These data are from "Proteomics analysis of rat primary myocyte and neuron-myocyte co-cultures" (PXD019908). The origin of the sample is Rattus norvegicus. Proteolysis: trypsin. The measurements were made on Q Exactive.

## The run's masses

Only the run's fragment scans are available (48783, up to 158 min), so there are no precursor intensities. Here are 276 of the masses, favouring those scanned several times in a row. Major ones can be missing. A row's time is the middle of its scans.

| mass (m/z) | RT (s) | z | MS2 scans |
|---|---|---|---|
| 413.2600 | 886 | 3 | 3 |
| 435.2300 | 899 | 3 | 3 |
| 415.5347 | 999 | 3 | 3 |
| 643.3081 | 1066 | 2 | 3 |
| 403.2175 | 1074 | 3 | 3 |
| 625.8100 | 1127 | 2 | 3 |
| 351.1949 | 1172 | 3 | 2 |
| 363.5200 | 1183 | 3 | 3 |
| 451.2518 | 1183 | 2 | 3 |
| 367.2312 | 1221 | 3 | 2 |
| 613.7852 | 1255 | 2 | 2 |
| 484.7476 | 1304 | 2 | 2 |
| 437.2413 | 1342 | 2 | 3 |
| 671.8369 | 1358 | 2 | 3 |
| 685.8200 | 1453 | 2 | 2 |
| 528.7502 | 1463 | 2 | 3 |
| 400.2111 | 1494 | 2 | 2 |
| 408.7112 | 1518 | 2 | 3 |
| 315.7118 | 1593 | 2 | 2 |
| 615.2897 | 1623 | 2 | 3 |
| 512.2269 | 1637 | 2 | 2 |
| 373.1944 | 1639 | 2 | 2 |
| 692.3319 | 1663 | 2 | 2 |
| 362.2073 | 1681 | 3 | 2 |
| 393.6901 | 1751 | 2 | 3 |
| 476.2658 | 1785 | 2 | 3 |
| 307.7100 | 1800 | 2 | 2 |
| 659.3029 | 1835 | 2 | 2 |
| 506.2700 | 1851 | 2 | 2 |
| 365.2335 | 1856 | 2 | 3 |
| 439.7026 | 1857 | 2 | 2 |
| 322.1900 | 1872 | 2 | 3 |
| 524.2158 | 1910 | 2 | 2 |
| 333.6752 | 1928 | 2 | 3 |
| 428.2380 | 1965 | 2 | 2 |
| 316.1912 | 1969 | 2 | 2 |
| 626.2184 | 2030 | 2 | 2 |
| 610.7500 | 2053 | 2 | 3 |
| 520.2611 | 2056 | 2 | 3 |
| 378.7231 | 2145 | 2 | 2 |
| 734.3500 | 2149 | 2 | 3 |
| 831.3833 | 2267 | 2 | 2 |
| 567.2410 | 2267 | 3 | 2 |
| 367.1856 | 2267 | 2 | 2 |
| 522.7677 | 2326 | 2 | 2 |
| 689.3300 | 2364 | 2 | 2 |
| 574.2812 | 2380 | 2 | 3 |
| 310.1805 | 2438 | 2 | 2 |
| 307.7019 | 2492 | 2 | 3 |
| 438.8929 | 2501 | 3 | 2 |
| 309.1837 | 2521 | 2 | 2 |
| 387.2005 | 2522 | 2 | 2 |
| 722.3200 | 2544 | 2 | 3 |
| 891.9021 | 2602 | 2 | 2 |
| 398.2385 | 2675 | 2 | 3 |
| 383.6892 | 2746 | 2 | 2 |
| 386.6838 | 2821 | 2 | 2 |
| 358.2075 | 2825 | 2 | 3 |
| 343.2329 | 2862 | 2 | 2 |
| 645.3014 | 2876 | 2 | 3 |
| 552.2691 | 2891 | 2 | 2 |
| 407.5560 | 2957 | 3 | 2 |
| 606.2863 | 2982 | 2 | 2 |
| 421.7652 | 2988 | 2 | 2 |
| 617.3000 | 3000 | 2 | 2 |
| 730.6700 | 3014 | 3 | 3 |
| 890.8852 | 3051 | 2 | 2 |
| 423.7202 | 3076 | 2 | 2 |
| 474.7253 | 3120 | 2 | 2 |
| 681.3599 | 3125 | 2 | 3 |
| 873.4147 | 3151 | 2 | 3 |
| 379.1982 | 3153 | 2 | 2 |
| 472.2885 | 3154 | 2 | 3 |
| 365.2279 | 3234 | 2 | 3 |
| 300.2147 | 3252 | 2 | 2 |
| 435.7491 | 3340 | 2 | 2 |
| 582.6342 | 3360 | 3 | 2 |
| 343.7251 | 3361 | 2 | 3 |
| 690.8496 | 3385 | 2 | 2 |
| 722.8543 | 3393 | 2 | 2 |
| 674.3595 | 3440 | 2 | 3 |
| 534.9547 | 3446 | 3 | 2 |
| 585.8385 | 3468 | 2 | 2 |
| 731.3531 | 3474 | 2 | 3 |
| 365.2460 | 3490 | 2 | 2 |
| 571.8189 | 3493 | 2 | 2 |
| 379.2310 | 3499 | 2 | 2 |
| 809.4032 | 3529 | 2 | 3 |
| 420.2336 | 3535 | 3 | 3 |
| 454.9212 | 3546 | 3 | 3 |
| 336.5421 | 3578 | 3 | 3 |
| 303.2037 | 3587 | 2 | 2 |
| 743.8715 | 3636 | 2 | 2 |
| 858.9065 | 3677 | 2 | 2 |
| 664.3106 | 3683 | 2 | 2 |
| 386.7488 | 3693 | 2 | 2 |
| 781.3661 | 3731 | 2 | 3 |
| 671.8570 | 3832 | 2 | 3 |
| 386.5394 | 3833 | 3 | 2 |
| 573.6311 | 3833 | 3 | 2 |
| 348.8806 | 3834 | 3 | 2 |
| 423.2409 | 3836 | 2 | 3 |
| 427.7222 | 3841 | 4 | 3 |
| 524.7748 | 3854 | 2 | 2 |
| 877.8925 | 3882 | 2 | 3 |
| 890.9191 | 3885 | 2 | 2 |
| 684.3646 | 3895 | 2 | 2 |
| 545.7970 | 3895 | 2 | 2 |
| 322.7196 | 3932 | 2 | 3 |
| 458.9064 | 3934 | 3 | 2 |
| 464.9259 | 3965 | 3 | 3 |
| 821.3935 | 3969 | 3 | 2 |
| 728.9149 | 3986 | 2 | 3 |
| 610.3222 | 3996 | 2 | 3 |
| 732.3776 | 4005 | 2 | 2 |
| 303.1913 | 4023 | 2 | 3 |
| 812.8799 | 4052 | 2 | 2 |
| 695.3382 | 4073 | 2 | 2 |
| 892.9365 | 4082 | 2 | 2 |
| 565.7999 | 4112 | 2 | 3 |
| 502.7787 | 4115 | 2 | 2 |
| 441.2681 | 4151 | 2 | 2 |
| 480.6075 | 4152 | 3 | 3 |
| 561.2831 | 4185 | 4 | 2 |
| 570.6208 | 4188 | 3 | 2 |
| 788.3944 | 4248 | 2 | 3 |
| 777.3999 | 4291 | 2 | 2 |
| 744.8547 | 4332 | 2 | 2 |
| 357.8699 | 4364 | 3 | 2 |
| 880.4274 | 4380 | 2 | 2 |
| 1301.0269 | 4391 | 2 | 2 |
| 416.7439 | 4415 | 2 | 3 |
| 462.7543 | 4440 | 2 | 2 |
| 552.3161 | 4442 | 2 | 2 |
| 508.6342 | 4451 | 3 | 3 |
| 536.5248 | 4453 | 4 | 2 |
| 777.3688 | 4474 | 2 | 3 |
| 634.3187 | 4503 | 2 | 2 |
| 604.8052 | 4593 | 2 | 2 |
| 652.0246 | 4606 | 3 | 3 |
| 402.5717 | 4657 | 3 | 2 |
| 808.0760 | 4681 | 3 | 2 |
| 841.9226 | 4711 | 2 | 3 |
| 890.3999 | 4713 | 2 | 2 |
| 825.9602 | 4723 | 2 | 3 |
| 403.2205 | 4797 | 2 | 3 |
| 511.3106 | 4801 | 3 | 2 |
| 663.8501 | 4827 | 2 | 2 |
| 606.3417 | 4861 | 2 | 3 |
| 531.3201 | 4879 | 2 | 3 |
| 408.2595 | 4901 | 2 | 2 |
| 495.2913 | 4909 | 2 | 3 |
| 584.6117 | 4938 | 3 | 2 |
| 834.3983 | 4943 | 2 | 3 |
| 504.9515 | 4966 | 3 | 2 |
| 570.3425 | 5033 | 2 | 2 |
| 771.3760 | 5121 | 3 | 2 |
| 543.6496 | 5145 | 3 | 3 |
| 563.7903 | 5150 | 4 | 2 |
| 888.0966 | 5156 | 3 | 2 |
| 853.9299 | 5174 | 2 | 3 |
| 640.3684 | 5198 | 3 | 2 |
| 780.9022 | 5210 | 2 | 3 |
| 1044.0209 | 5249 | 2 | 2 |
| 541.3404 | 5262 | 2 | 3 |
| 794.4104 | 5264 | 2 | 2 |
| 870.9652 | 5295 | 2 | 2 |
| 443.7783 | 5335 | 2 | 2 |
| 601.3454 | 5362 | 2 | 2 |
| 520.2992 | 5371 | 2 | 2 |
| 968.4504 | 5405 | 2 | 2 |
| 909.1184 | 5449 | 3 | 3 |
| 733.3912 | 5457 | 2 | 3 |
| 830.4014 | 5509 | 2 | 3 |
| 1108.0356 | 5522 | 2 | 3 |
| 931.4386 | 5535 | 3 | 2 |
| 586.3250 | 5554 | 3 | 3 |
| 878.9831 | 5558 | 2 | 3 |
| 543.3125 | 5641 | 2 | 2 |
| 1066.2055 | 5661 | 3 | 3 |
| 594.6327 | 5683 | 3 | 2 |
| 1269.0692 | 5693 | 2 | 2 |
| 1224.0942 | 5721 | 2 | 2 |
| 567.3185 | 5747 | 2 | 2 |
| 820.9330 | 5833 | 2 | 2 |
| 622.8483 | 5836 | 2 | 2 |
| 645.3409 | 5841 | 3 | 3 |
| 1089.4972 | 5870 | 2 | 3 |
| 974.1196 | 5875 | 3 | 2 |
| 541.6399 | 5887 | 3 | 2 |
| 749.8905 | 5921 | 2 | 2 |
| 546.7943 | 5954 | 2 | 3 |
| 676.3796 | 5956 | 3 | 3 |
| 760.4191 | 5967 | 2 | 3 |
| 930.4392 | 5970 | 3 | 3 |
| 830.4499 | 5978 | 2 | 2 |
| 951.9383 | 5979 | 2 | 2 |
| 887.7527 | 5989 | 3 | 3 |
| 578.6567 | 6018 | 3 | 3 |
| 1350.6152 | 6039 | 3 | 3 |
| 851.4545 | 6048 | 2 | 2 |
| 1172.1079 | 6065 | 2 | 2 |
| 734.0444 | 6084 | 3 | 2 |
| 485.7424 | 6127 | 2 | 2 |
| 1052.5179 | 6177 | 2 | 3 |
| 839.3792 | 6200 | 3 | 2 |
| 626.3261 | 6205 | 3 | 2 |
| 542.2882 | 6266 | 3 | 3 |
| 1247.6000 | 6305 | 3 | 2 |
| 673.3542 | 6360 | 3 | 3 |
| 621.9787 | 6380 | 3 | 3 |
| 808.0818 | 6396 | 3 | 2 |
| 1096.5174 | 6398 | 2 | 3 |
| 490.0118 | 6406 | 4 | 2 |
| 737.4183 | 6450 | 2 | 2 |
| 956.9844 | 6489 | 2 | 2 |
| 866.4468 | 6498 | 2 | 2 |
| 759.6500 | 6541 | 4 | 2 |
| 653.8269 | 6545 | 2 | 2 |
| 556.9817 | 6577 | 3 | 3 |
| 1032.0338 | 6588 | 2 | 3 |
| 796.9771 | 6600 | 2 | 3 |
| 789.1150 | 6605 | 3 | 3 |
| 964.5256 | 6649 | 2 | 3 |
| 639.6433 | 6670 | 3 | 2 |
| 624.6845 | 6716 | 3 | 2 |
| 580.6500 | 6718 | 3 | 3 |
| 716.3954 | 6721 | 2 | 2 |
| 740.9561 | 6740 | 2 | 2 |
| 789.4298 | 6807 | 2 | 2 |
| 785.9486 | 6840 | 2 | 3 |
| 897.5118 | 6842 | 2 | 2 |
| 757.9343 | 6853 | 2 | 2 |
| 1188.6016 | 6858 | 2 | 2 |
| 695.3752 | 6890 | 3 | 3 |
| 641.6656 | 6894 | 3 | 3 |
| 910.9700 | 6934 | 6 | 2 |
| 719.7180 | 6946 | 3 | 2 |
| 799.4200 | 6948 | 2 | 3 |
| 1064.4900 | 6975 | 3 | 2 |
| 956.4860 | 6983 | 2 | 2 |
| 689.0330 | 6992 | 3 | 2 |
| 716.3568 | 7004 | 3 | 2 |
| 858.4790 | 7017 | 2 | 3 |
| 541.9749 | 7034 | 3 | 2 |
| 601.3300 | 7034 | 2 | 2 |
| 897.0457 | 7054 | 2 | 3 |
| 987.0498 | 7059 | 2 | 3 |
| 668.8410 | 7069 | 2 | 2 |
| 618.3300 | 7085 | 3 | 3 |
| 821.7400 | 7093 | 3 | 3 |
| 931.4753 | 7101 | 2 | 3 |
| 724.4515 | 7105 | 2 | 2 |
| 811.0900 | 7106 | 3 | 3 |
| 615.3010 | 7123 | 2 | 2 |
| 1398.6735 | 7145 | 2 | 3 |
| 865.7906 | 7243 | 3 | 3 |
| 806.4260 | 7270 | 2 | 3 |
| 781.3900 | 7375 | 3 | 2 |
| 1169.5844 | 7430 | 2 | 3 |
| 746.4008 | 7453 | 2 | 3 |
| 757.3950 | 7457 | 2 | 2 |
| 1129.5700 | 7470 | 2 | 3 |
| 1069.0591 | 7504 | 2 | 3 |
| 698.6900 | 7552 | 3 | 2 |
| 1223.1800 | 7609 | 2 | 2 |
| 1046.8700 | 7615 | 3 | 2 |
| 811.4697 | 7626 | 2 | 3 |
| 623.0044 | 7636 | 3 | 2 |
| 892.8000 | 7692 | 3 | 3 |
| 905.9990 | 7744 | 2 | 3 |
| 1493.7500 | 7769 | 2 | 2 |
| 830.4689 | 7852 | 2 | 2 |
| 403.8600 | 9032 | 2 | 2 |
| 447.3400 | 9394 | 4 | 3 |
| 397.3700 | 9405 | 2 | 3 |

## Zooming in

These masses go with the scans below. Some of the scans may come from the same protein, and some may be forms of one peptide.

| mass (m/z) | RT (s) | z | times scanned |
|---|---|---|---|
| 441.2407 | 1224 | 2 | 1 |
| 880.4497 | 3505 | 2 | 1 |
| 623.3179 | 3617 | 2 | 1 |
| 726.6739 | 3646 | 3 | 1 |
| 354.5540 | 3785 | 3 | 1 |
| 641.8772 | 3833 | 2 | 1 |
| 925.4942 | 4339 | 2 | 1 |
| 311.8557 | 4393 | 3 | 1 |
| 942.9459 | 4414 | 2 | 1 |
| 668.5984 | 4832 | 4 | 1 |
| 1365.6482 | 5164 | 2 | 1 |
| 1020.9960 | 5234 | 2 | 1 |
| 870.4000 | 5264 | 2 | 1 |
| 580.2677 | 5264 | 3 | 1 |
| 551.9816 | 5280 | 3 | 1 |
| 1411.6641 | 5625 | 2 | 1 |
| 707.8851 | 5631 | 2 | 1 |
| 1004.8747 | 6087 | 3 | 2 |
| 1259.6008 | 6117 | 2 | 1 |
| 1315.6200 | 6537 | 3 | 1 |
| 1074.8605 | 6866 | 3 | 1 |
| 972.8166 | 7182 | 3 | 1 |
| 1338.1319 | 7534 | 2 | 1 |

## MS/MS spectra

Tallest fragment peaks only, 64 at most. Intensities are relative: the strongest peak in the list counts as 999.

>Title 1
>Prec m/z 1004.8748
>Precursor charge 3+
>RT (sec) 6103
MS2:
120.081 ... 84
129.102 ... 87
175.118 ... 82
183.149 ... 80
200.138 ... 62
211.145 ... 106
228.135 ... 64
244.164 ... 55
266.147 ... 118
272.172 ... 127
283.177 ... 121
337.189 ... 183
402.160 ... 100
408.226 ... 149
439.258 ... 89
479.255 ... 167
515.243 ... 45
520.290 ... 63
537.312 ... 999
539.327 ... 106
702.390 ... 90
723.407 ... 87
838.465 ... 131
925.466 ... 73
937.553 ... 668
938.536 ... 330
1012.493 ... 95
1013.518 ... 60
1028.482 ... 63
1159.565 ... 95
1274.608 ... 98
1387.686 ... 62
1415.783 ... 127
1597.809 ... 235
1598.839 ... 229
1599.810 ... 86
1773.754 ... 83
Candidate sequences:
#1 KPAAGLSAAAVPPAAAAPLLDFSSDSVPPAPR [fairly confident]
Interpreted peaks:
120.081 Imm-F
175.118 y1
183.149 internal PL-CO
211.145 internal PL
266.147 internal PPA
272.172 y2
408.226 b5-NH3
479.255 internal PPAAAA
520.290 y5-NH3
537.312 y5
723.407 y7
838.465 b10
925.466 y9
937.553 b11
1012.493 y10
1159.565 y11
1274.608 y12
1387.686 y13
1415.783 b17
1597.809 y15

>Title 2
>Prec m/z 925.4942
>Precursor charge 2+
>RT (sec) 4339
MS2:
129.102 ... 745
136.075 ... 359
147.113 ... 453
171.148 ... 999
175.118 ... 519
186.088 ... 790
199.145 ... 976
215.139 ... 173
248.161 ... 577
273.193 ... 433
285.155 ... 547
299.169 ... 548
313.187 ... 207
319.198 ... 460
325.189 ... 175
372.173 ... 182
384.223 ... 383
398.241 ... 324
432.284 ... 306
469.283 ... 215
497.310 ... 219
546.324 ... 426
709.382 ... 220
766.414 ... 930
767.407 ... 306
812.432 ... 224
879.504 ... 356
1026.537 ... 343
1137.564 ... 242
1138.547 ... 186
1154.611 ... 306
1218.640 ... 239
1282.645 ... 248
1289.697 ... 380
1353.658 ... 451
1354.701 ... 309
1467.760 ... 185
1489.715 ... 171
Candidate sequences:
#1 VVGQLAQQM(ox)IGYNLATK [confident]
Interpreted peaks:
129.102 y1-H2O
136.075 Imm-Y
147.113 y1
171.148 a2
186.088 internal GQ
199.145 b2
248.161 y2
285.155 internal VGQ
313.187 internal QLA
319.198 y3
384.223 b4
398.241 internal VGQL
432.284 y4
497.310 b5
546.324 y5
709.382 y6
766.414 y7
879.504 y8
1026.537 y9
1137.564 y10-NH3
1282.645 y11
1353.658 y12

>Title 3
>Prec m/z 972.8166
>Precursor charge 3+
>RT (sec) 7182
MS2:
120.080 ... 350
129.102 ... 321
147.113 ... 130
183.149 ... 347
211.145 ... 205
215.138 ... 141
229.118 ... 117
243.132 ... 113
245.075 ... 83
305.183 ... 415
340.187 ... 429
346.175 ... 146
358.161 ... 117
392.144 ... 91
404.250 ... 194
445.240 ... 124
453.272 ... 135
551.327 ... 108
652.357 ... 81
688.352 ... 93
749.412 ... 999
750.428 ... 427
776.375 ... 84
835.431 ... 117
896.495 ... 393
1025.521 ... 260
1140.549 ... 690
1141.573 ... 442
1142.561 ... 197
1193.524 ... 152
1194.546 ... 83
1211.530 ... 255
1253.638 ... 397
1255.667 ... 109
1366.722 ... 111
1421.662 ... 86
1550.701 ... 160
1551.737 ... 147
Candidate sequences:
#1 IKESETFSDSSPIEIIDEFPTFVSAK [confident]
Interpreted peaks:
120.080 Imm-F
129.102 y1-H2O
147.113 y1
183.149 internal PI-CO
211.145 internal PI
215.138 internal IE-CO
229.118 internal ID
243.132 internal IE
245.075 internal DE
305.183 y3
340.187 internal PIE
346.175 internal FPT
358.161 internal IDE
392.144 internal DEF
404.250 y4
453.272 internal PIEI
551.327 y5
652.357 y6
688.352 b6
749.412 y7
835.431 b7
896.495 y8
1025.521 y9
1140.549 y10
1193.524 b11-H2O
1211.530 b11
1253.638 y11
1366.722 y12
1421.662 b13
1550.701 b14

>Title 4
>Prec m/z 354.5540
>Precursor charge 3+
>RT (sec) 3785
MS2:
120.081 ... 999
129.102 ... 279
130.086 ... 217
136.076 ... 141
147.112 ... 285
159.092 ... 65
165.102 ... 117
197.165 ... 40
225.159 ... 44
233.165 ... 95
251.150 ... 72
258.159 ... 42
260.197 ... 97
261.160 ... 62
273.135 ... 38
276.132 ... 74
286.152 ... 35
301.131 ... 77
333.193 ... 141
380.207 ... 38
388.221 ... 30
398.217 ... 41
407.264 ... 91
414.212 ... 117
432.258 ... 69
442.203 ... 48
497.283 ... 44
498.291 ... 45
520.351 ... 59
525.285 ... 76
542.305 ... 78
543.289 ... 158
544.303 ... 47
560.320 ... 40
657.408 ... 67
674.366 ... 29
Candidate sequences:
#1 KLYHLFLK [confident]
Interpreted peaks:
120.081 Imm-F
129.102 y1-H2O
130.086 y1-NH3
136.076 Imm-Y
147.112 y1
225.159 b2-NH3
233.165 internal LF-CO
251.150 internal HL
260.197 y2
261.160 internal LF
273.135 internal YH-CO
301.131 internal YH
388.221 b3-NH3
398.217 internal HLF
407.264 y3
414.212 internal LYH
520.351 y4
525.285 b4-NH3
542.305 b4
657.408 y5

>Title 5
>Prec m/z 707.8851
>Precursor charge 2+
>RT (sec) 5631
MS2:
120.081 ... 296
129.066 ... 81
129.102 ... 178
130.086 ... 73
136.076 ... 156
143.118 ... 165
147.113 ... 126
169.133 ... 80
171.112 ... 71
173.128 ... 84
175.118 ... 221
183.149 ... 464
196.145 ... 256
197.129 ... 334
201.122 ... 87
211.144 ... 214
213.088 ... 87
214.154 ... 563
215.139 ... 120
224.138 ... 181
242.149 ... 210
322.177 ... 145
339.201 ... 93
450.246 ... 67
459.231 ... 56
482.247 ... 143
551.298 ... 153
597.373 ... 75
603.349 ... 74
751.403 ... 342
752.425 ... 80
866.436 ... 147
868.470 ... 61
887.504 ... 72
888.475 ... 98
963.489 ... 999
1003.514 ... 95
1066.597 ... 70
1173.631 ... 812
Candidate sequences:
#1 QLPLPDSITGFAR [confident]
Interpreted peaks:
120.081 Imm-F
173.128 internal SI-CO
175.118 y1
183.149 internal LP-CO
197.129 internal IT-H2O
201.122 internal SI
211.144 internal LP
213.088 internal PD
214.154 a2
215.139 internal IT
224.138 b2-H2O
242.149 b2
322.177 b3-NH3
339.201 b3
450.246 y4
482.247 y9++
551.298 y5
751.403 b7
866.436 y8
963.489 y9
1173.631 y11

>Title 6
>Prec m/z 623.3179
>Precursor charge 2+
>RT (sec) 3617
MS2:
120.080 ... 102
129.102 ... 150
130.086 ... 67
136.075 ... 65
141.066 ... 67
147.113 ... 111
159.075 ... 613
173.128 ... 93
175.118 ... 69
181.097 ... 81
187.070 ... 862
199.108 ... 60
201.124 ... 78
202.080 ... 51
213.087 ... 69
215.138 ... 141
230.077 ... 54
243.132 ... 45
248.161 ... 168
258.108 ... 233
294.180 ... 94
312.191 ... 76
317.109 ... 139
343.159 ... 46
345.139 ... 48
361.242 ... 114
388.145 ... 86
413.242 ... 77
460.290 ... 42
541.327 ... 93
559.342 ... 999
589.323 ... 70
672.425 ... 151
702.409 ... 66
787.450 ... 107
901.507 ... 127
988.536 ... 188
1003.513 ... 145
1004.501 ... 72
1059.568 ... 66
Candidate sequences:
#1 DAASNDIPTLTK [confident]
Interpreted peaks:
129.102 y1-H2O
130.086 y1-NH3
147.113 y1
159.075 a2
181.097 internal PT-H2O
187.070 b2
199.108 internal PT
202.080 internal SN
215.138 internal TL
230.077 internal ND
248.161 y2
258.108 b3
294.180 internal IPT-H2O
312.191 internal IPT
317.109 internal SND
343.159 internal NDI
345.139 b4
361.242 y3
388.145 internal ASND
541.327 y5-H2O
559.342 y5
672.425 y6
787.450 y7
901.507 y8
988.536 y9
1059.568 y10

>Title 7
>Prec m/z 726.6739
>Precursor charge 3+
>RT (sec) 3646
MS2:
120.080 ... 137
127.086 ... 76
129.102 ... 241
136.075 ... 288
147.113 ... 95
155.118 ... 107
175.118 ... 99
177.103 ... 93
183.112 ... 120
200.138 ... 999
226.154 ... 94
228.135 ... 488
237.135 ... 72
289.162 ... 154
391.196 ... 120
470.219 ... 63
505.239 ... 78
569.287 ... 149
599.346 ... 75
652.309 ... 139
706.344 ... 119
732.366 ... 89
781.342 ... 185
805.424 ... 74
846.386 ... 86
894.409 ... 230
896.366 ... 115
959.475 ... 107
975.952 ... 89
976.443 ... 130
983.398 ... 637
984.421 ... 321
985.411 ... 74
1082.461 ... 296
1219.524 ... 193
Candidate sequences:
#1 NIYPKDEVHVSDEFSENR [confident]
Interpreted peaks:
120.080 Imm-F
136.075 Imm-Y
175.118 y1
200.138 a2
226.154 internal PK
228.135 b2
237.135 internal VH
289.162 y2
391.196 b3
470.219 internal PKDE
505.239 y4
569.287 internal PKDEV
652.309 y5
706.344 internal PKDEVH
781.342 y6
894.409 y15++
896.366 y7
959.475 b8
975.952 y16++
983.398 y8
1082.461 y9
1219.524 y10

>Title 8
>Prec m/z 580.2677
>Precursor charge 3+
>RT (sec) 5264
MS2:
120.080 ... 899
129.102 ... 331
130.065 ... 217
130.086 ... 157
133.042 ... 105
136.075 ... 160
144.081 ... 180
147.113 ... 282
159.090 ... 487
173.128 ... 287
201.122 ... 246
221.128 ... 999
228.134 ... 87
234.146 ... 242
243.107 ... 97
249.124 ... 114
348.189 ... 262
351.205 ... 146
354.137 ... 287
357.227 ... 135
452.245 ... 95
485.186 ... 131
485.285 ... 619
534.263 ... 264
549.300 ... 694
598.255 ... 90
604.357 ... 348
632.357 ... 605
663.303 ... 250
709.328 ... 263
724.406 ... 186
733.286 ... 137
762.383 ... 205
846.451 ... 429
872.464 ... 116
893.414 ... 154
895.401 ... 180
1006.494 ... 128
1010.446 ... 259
Candidate sequences:
#1 TFTDHMLMVEWNSK [confident]
Interpreted peaks:
120.080 Imm-F
129.102 y1-H2O
130.086 y1-NH3
147.113 y1
159.090 Imm-W
221.128 a2
234.146 y2
249.124 b2
348.189 y3
354.137 internal TDH
534.263 y4
663.303 y5
733.286 b6
762.383 y6
893.414 y7
1006.494 y8
Probably mixed in: RSIQFVDWC(cam)PTGFK, 3+, precursor 580.96. Ions: b3 357.227, y4 452.245, b4 485.285, y5 549.300, y6 709.328

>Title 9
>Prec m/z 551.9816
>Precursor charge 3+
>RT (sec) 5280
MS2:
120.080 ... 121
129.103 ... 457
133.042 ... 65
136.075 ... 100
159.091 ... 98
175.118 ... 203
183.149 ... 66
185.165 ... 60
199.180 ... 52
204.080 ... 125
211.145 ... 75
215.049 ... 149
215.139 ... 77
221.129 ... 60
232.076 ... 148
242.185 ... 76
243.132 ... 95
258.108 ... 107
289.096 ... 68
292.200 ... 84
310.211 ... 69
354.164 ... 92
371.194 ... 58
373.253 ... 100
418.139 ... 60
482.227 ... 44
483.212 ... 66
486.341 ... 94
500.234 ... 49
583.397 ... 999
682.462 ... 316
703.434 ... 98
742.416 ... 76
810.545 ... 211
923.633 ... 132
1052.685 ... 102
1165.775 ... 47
Candidate sequences:
#1 AC(cam)QELELKVPLVVR [confident]
Interpreted peaks:
133.042 Imm-C(cam)
175.118 y1
183.149 internal PL-CO
204.080 a2
211.145 internal PL
232.076 b2
242.185 internal LK
258.108 internal QE
289.096 internal C(cam)Q
292.200 y5++
310.211 internal VPL
371.194 internal QEL
373.253 y3
418.139 internal C(cam)QE
486.341 y4
500.234 internal QELE
583.397 y5
682.462 y6
703.434 y12-NH3++
810.545 y7
923.633 y8
1052.685 y9
1165.775 y10

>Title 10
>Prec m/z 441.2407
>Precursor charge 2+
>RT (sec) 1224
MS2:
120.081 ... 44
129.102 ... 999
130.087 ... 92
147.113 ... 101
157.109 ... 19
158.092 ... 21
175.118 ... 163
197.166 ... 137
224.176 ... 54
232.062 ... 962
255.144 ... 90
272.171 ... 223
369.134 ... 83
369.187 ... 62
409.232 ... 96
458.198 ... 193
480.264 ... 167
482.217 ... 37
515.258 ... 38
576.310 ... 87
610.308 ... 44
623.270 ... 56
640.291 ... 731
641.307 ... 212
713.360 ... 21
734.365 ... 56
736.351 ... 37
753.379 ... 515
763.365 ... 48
Candidate sequences:
#1 KLC(cam)AHPR [confident]
Interpreted peaks:
157.109 y1-H2O
158.092 y1-NH3
175.118 y1
224.176 b2-H2O
255.144 y2-NH3
272.171 y2
369.134 internal C(cam)AH
409.232 y3
480.264 y4
482.217 internal LC(cam)AH
610.308 b5
623.270 y5-NH3
640.291 y5
736.351 y6-NH3
753.379 y6

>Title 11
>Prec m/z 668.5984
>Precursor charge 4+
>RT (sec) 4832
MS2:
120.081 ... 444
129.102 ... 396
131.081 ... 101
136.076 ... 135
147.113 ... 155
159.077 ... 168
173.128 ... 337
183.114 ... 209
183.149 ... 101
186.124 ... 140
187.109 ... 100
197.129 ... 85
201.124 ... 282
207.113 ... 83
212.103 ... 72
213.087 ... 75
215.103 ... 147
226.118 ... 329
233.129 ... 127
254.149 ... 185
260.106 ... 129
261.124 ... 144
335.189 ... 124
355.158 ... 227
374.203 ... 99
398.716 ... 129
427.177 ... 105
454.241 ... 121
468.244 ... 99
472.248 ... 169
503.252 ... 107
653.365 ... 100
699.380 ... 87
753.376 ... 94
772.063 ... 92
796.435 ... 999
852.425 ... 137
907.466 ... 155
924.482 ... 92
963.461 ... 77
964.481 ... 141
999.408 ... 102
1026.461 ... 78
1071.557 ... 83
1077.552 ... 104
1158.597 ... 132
Candidate sequences:
#1 LSASPQELGKPYLESFQPNLHSTK [fairly confident]
Interpreted peaks:
120.081 Imm-F
129.102 y1-H2O
131.081 internal SA-CO
136.076 Imm-Y
147.113 y1
159.077 internal SA
173.128 a2
183.114 b2-H2O
186.124 internal GK
201.124 b2
212.103 internal PN
226.118 internal PQ
233.129 internal PY-CO
254.149 b3-H2O
261.124 internal PY
335.189 y3
398.716 y7++
454.241 y4-H2O
468.244 internal PQEL
472.248 y4
503.252 internal PYLE
653.365 internal PQELGK
699.380 y6
796.435 y7
907.466 y8-NH3
924.482 y8
1071.557 y9
1158.597 y10

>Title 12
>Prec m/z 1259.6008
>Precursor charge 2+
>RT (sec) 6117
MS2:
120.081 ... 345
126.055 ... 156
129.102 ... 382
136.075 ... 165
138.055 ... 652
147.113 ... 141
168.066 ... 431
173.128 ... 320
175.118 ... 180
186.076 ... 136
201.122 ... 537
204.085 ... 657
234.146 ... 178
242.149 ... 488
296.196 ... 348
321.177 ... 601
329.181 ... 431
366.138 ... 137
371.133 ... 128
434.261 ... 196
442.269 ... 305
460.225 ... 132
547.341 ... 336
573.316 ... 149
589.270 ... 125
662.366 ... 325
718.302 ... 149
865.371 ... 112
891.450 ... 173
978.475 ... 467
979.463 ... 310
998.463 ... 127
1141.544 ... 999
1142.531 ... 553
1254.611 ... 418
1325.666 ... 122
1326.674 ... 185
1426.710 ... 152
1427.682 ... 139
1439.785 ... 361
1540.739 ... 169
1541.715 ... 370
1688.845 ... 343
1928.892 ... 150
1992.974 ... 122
Candidate sequences:
#1 ISLQMEEFNTAIYSNDDLLSSK [confident]
Interpreted peaks:
120.081 Imm-F
129.102 y1-H2O
136.075 Imm-Y
147.113 y1
173.128 a2
201.122 b2
234.146 y2
242.149 internal LQ
296.196 b3-H2O
321.177 y3
329.181 internal SLQ
434.261 y4
442.269 b4
460.225 internal SLQM
547.341 y5
573.316 b5
662.366 y6
891.450 y8
978.475 b8
1141.544 y10
1254.611 y11
1325.666 y12
1326.674 y12 iso1
1426.710 y13
1540.739 b13
1928.892 y17-NH3

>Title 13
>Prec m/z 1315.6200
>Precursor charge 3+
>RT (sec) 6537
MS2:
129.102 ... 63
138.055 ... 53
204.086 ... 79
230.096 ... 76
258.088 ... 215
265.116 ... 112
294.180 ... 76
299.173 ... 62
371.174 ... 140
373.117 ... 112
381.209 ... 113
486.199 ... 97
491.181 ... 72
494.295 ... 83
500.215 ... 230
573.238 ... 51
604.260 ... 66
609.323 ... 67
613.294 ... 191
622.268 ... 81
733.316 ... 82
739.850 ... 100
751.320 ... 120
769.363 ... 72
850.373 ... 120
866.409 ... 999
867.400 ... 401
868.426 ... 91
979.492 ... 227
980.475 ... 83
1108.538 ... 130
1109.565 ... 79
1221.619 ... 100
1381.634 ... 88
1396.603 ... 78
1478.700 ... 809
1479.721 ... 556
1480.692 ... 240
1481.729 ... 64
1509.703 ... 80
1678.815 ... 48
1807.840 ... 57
Candidate sequences:
#1 EYTDLEVSDKSEIANIQSGADSLPC(cam)LELPC(cam)DLSFK selected as M+1 [fairly confident]
Interpreted peaks:
129.102 y1-H2O
230.096 internal PC(cam)-CO
258.088 internal PC(cam)
265.116 a2
294.180 y2
299.173 internal IAN
371.174 internal LPC(cam)
373.117 internal PC(cam)D
381.209 y3
486.199 internal LPC(cam)D
491.181 b4-H2O
494.295 y4
500.215 internal PC(cam)LE
604.260 b5-H2O
609.323 y5
622.268 b5
733.316 b6-H2O
739.850 y12++
751.320 b6
769.363 y6
850.373 b7
866.409 y7
979.492 y8
1108.538 y9
1221.619 y10
1381.634 y11
1396.603 b12
1478.700 y12
1509.703 b13
1678.815 y14
1807.840 b16

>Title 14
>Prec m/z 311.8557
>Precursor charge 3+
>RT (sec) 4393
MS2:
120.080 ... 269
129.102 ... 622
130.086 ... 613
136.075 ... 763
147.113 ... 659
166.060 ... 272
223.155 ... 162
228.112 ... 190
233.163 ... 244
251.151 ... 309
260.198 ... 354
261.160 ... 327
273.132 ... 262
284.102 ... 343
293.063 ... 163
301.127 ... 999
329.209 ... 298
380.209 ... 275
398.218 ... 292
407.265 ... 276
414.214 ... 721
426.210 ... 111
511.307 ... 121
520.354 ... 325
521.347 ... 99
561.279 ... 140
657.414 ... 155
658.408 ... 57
Against scan 4, the neutral mass is about 128.09 Da lighter. Shared peaks include scan 4's y1, y2, y3, y4 and y5. Moved by the same mass: that scan's b4 to 414.214 (b3 here).
Candidate sequences:
#1 LYHLFLK [confident]
Interpreted peaks:
120.080 Imm-F
129.102 y1-H2O
130.086 y1-NH3
136.075 Imm-Y
147.113 y1
223.155 internal HL-CO
251.151 internal HL
260.198 y2
261.160 internal LF
329.209 y5++
398.218 internal HLF
407.265 y3
414.214 b3
511.307 internal HLFL
520.354 y4
657.414 y5

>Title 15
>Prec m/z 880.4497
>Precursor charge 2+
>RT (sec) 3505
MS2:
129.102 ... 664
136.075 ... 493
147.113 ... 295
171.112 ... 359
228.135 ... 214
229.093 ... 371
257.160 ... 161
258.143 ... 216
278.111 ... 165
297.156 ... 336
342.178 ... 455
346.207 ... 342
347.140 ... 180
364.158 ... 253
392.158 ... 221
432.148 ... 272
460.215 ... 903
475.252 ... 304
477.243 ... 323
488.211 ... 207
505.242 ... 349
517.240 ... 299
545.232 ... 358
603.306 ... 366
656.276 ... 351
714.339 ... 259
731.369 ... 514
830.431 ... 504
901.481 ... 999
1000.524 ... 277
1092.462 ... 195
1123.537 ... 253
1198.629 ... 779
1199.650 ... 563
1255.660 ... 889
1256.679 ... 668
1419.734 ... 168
Candidate sequences:
#1 LGGNYGPTVAVQQEAQK [confident]
Interpreted peaks:
129.102 y1-H2O
136.075 Imm-Y
147.113 y1
171.112 b2
228.135 b3
229.093 internal GGN
257.160 y2-H2O
258.143 y2-NH3
278.111 internal NY
342.178 b4
346.207 y3
392.158 internal GGNY
475.252 y4
477.243 a5
488.211 b5-NH3
505.242 b5
545.232 b6-NH3
603.306 y5
714.339 y6-NH3
731.369 y6
830.431 y7
901.481 y8
1000.524 y9
1198.629 y11
1255.660 y12

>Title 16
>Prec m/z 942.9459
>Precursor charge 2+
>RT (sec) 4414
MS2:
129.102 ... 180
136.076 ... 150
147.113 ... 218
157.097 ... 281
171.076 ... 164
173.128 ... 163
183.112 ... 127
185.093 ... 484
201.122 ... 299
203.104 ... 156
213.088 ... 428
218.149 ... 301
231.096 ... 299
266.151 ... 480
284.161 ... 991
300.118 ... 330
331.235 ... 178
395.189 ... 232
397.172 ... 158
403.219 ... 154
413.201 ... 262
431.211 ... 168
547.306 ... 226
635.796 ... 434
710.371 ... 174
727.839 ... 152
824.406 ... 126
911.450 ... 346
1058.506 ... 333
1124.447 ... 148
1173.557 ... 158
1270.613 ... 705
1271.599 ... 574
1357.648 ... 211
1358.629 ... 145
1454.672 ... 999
Candidate sequences:
#1 LSTEPSPDFSNYSEIAK [confident]
Interpreted peaks:
129.102 y1-H2O
136.076 Imm-Y
147.113 y1
157.097 internal PS-CO
173.128 a2
183.112 b2-H2O
185.093 internal PS
201.122 b2
203.104 internal TE-CO
213.088 internal PD
218.149 y2
231.096 internal TE
284.161 b3-H2O
300.118 internal SPD
331.235 y3
397.172 internal PSPD
403.219 a4
413.201 b4-H2O
431.211 b4
547.306 y5
635.796 y11++
710.371 y6
727.839 y13++
824.406 y7
911.450 y8
1058.506 y9
1173.557 y10
1270.613 y11
1357.648 y12
1454.672 y13

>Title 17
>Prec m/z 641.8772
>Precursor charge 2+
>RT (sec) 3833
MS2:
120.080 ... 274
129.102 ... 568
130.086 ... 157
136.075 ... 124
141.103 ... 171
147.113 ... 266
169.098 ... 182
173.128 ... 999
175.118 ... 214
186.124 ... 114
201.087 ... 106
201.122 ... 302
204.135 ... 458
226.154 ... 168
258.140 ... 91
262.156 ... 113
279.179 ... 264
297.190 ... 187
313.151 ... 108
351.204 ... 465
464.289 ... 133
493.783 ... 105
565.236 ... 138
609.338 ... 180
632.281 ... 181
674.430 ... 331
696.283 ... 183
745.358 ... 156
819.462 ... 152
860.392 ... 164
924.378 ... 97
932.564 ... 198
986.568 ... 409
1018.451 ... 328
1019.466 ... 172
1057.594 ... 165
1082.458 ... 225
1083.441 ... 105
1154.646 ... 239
Candidate sequences:
#1 KPAPSQPLLFGK [confident]
Interpreted peaks:
120.080 Imm-F
129.102 y1-H2O
130.086 y1-NH3
141.103 internal PA-CO
147.113 y1
169.098 internal PA
186.124 y2-H2O
204.135 y2
226.154 b2
279.179 b3-H2O
297.190 b3
313.151 internal PSQ
351.204 y3
464.289 y4
493.783 y9++
609.338 b6
674.430 y6
819.462 b8
932.564 b9
986.568 y9
1057.594 y10
1154.646 y11

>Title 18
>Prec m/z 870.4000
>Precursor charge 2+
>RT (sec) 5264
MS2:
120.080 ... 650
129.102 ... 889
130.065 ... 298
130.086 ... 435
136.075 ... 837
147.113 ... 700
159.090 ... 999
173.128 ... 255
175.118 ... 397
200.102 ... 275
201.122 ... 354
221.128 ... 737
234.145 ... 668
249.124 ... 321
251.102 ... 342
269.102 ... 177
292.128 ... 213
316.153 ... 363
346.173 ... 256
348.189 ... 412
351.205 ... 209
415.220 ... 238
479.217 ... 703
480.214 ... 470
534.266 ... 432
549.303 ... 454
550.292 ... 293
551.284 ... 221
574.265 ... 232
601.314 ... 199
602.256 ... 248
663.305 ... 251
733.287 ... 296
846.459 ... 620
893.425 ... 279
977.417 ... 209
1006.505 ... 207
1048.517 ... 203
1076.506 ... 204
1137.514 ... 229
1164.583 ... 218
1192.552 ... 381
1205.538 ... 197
Candidate sequences:
#1 TFTDHMLMVEWNSK selected as M+1 [confident]
Interpreted peaks:
120.080 Imm-F
129.102 y1-H2O
130.086 y1-NH3
147.113 y1
159.090 Imm-W
221.128 a2
234.145 y2
249.124 b2
348.189 y3
480.214 b8-H2O++
534.266 y4
574.265 a5
602.256 b5
663.305 y5
733.287 b6
893.425 y7
977.417 b8
1006.505 y8
1076.506 b9
1205.538 b10

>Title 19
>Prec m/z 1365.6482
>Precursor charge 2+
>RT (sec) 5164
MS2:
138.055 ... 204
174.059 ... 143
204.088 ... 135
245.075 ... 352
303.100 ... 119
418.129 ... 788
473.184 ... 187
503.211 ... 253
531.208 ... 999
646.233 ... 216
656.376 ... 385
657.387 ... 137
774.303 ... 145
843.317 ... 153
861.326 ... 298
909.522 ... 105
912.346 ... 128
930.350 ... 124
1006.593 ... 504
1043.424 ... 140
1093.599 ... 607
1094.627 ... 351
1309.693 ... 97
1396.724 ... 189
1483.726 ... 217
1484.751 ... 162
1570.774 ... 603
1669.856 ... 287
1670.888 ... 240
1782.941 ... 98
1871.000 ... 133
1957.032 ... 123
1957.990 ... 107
Candidate sequences:
#1 (ac)-MEDIDQSSLVSSSTDSPPRPPPAFK [confident]
Interpreted peaks:
174.059 b1
245.075 internal ED
303.100 b2
418.129 b3
473.184 internal EDID
531.208 b4
646.233 b5
656.376 y6
774.303 b6
843.317 b7-H2O
861.326 b7
909.522 y8
930.350 b8-H2O
1006.593 y9
1043.424 b9-H2O
1093.599 y10
1309.693 y12
1396.724 y13
1483.726 y14
1570.774 y15
1669.856 y16
1782.941 y17
1957.032 y19

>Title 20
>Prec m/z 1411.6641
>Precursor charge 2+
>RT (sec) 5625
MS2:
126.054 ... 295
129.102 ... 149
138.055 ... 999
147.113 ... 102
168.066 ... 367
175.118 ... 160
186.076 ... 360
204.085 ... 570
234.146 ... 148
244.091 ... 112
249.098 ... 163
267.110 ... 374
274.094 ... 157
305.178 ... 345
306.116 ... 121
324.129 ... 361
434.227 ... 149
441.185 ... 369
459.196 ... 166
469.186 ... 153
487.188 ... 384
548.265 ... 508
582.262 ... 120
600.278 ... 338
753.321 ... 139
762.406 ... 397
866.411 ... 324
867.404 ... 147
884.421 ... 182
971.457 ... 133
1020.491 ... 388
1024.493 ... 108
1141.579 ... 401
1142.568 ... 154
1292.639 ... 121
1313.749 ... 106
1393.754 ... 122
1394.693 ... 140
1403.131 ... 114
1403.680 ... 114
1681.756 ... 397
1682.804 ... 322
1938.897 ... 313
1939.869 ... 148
Candidate sequences:
#1 EHGYLGNLSAVSSSEGTIEETLNEASK [confident]
Interpreted peaks:
129.102 y1-H2O
147.113 y1
234.146 y2
244.091 internal NE
249.098 b2-H2O
267.110 b2
305.178 y3
306.116 b3-H2O
324.129 b3
434.227 y4
459.196 a4
469.186 b4-H2O
487.188 b4
548.265 y5
582.262 b5-H2O
600.278 b5
753.321 b7-H2O
762.406 y7
866.411 b8-H2O
867.404 b8-NH3
884.421 b8
971.457 b9
1020.491 y9
1024.493 b10-H2O
1141.579 b11
1403.131 p-NH3++
1403.680 y13-NH3
1681.756 y16
1938.897 y19

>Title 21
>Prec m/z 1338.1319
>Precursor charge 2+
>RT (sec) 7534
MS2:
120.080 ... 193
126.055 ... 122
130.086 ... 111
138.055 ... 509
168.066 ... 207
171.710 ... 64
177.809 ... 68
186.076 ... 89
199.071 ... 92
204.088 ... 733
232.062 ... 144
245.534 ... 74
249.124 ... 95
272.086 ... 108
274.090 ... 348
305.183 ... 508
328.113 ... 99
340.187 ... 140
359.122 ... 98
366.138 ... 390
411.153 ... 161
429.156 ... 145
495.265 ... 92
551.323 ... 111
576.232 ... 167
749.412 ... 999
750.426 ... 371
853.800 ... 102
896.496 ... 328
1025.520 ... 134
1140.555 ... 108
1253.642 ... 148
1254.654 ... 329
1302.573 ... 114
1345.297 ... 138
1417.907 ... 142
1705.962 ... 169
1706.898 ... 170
Against scan 3, the neutral mass is about 241.18 Da lighter. Shared peaks include that scan's y3, y5, y7, y8, y9, y10 and y11.
Candidate sequences:
#1 ESETFSDSSPIEIIDEFPTFVSAK [fairly confident]
Interpreted peaks:
120.080 Imm-F
130.086 y1-NH3
199.071 b2-H2O
305.183 y3
328.113 b3-H2O
340.187 internal PIE
429.156 b4-H2O
551.323 y5
576.232 b5-H2O
749.412 y7
896.496 y8
1025.520 y9
1140.555 y10
1253.642 y11

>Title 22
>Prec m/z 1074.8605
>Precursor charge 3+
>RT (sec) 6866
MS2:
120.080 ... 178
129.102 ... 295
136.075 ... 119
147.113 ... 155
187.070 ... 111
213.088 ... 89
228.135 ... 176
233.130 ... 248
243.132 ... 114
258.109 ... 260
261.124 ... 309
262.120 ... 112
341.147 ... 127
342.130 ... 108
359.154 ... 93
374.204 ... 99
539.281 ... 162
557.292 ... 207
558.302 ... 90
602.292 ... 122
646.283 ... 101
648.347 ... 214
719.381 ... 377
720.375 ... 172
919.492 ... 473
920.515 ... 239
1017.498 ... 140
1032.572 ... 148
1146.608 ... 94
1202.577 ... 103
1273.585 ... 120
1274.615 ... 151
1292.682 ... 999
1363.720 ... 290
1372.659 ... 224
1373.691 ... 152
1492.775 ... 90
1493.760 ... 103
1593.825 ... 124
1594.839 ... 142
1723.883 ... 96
Candidate sequences:
#1 EGIKEPESFNAAVQETEAPYISIAC(cam)DLIK [confident]
Interpreted peaks:
120.080 Imm-F
129.102 y1-H2O
136.075 Imm-Y
147.113 y1
187.070 b2
228.135 internal VQ
233.130 internal PY-CO
258.109 internal QE
261.124 internal PY
262.120 internal FN
341.147 internal QET-H2O
359.154 internal QET
374.204 internal PYI
539.281 b5-H2O
557.292 b5
646.283 internal PESFNA
648.347 y5
719.381 y6
919.492 y8
1017.498 b9
1032.572 y9
1202.577 b11
1273.585 b12
1292.682 y11
1363.720 y12
1372.659 b13
1492.775 y13
1593.825 y14
1594.839 y14 iso1

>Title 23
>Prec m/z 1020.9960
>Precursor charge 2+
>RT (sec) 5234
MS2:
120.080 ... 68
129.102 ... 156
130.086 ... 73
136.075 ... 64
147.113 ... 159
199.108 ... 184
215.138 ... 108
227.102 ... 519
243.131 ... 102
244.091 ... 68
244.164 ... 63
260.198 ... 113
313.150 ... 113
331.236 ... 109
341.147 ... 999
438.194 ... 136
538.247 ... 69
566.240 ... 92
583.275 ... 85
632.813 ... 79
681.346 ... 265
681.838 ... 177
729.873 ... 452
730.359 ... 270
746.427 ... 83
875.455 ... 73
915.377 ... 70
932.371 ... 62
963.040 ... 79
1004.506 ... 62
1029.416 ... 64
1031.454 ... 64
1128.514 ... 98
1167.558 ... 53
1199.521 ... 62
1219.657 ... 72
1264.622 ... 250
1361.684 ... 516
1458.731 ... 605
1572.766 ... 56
Candidate sequences:
#1 LEPENPPPYEEAMNVALK [confident]
Interpreted peaks:
129.102 y1-H2O
130.086 y1-NH3
136.075 Imm-Y
147.113 y1
199.108 internal EP-CO
215.138 a2
227.102 internal EP
243.131 b2
244.091 internal EN
260.198 y2
331.236 y3
341.147 internal PEN
566.240 b5-NH3
583.275 b5
632.813 y11++
681.346 y12++
729.873 y13++
746.427 y7
875.455 y8
1004.506 y9
1167.558 y10
1264.622 y11
1361.684 y12
1458.731 y13
1572.766 y14

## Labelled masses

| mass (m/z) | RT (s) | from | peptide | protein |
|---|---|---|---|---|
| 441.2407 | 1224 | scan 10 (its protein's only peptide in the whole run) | KLC(cam)AHPR | Tex264 (rests on one peptide) |
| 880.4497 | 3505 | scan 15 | LGGNYGPTVAVQQEAQK | Bcat2 |
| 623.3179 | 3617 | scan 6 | DAASNDIPTLTK | Rtn4 |
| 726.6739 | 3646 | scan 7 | NIYPKDEVHVSDEFSENR | Rtn4 |
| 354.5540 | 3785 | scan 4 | KLYHLFLK | Suclg2 |
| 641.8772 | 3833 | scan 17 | KPAPSQPLLFGK | Bcat2 |
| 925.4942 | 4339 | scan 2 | VVGQLAQQM(ox)IGYNLATK | Suclg2 |
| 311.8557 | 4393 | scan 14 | LYHLFLK | Suclg2 |
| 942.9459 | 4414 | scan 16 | LSTEPSPDFSNYSEIAK | Rtn4 |
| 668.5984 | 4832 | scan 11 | LSASPQELGKPYLESFQPNLHSTK | Rtn4 |
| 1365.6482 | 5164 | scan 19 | (ac)-MEDIDQSSLVSSSTDSPPRPPPAFK | Rtn4 |
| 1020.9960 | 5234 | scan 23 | LEPENPPPYEEAMNVALK | Rtn4 |
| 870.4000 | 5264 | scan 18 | TFTDHMLMVEWNSK selected as M+1 | Bcat2 |
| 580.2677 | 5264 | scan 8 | TFTDHMLMVEWNSK | Bcat2 |
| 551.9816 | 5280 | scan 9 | AC(cam)QELELKVPLVVR | Suclg2 |
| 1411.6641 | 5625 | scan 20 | EHGYLGNLSAVSSSEGTIEETLNEASK | Rtn4 |
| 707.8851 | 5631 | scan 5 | QLPLPDSITGFAR | Cisd2 |
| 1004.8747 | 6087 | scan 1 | KPAAGLSAAAVPPAAAAPLLDFSSDSVPPAPR | Rtn4 |
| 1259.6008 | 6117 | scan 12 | ISLQMEEFNTAIYSNDDLLSSK | Rtn4 |
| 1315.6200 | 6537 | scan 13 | EYTDLEVSDKSEIANIQSGADSLPC(cam)LELPC(cam)DLSFK selected as M+1 | Rtn4 |
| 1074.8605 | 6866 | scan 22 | EGIKEPESFNAAVQETEAPYISIAC(cam)DLIK | Rtn4 |
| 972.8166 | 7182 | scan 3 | IKESETFSDSSPIEIIDEFPTFVSAK | Rtn4 |
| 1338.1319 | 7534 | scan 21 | ESETFSDSSPIEIIDEFPTFVSAK | Rtn4 |

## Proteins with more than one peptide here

- Scans 1, 3, 6, 7, 11, 12, 13, 16, 19, 20, 21, 22 and 23: 13 peptides of Reticulon-4 (Rtn4, Q9JK11). These scans cover residues 1-25, 60-91, 236-262, 629-646, 652-680, 684-700, 763-798, 802-823, 827-852 and 861-913 of its 1163 residues.
- Scans 2, 4, 9 and 14: 4 peptides of Succinate--CoA ligase [GDP-forming] subunit beta, mitochondrial (Suclg2, A0A8I6AHY6). These scans cover residues 122-138, 237-244 and 389-402 of its 442 residues.
- Scans 8, 15, 17 and 18: 3 peptides of Branched-chain-amino-acid aminotransferase, mitochondrial (Bcat2, O35854). These scans cover residues 48-73 and 231-247 of its 393 residues.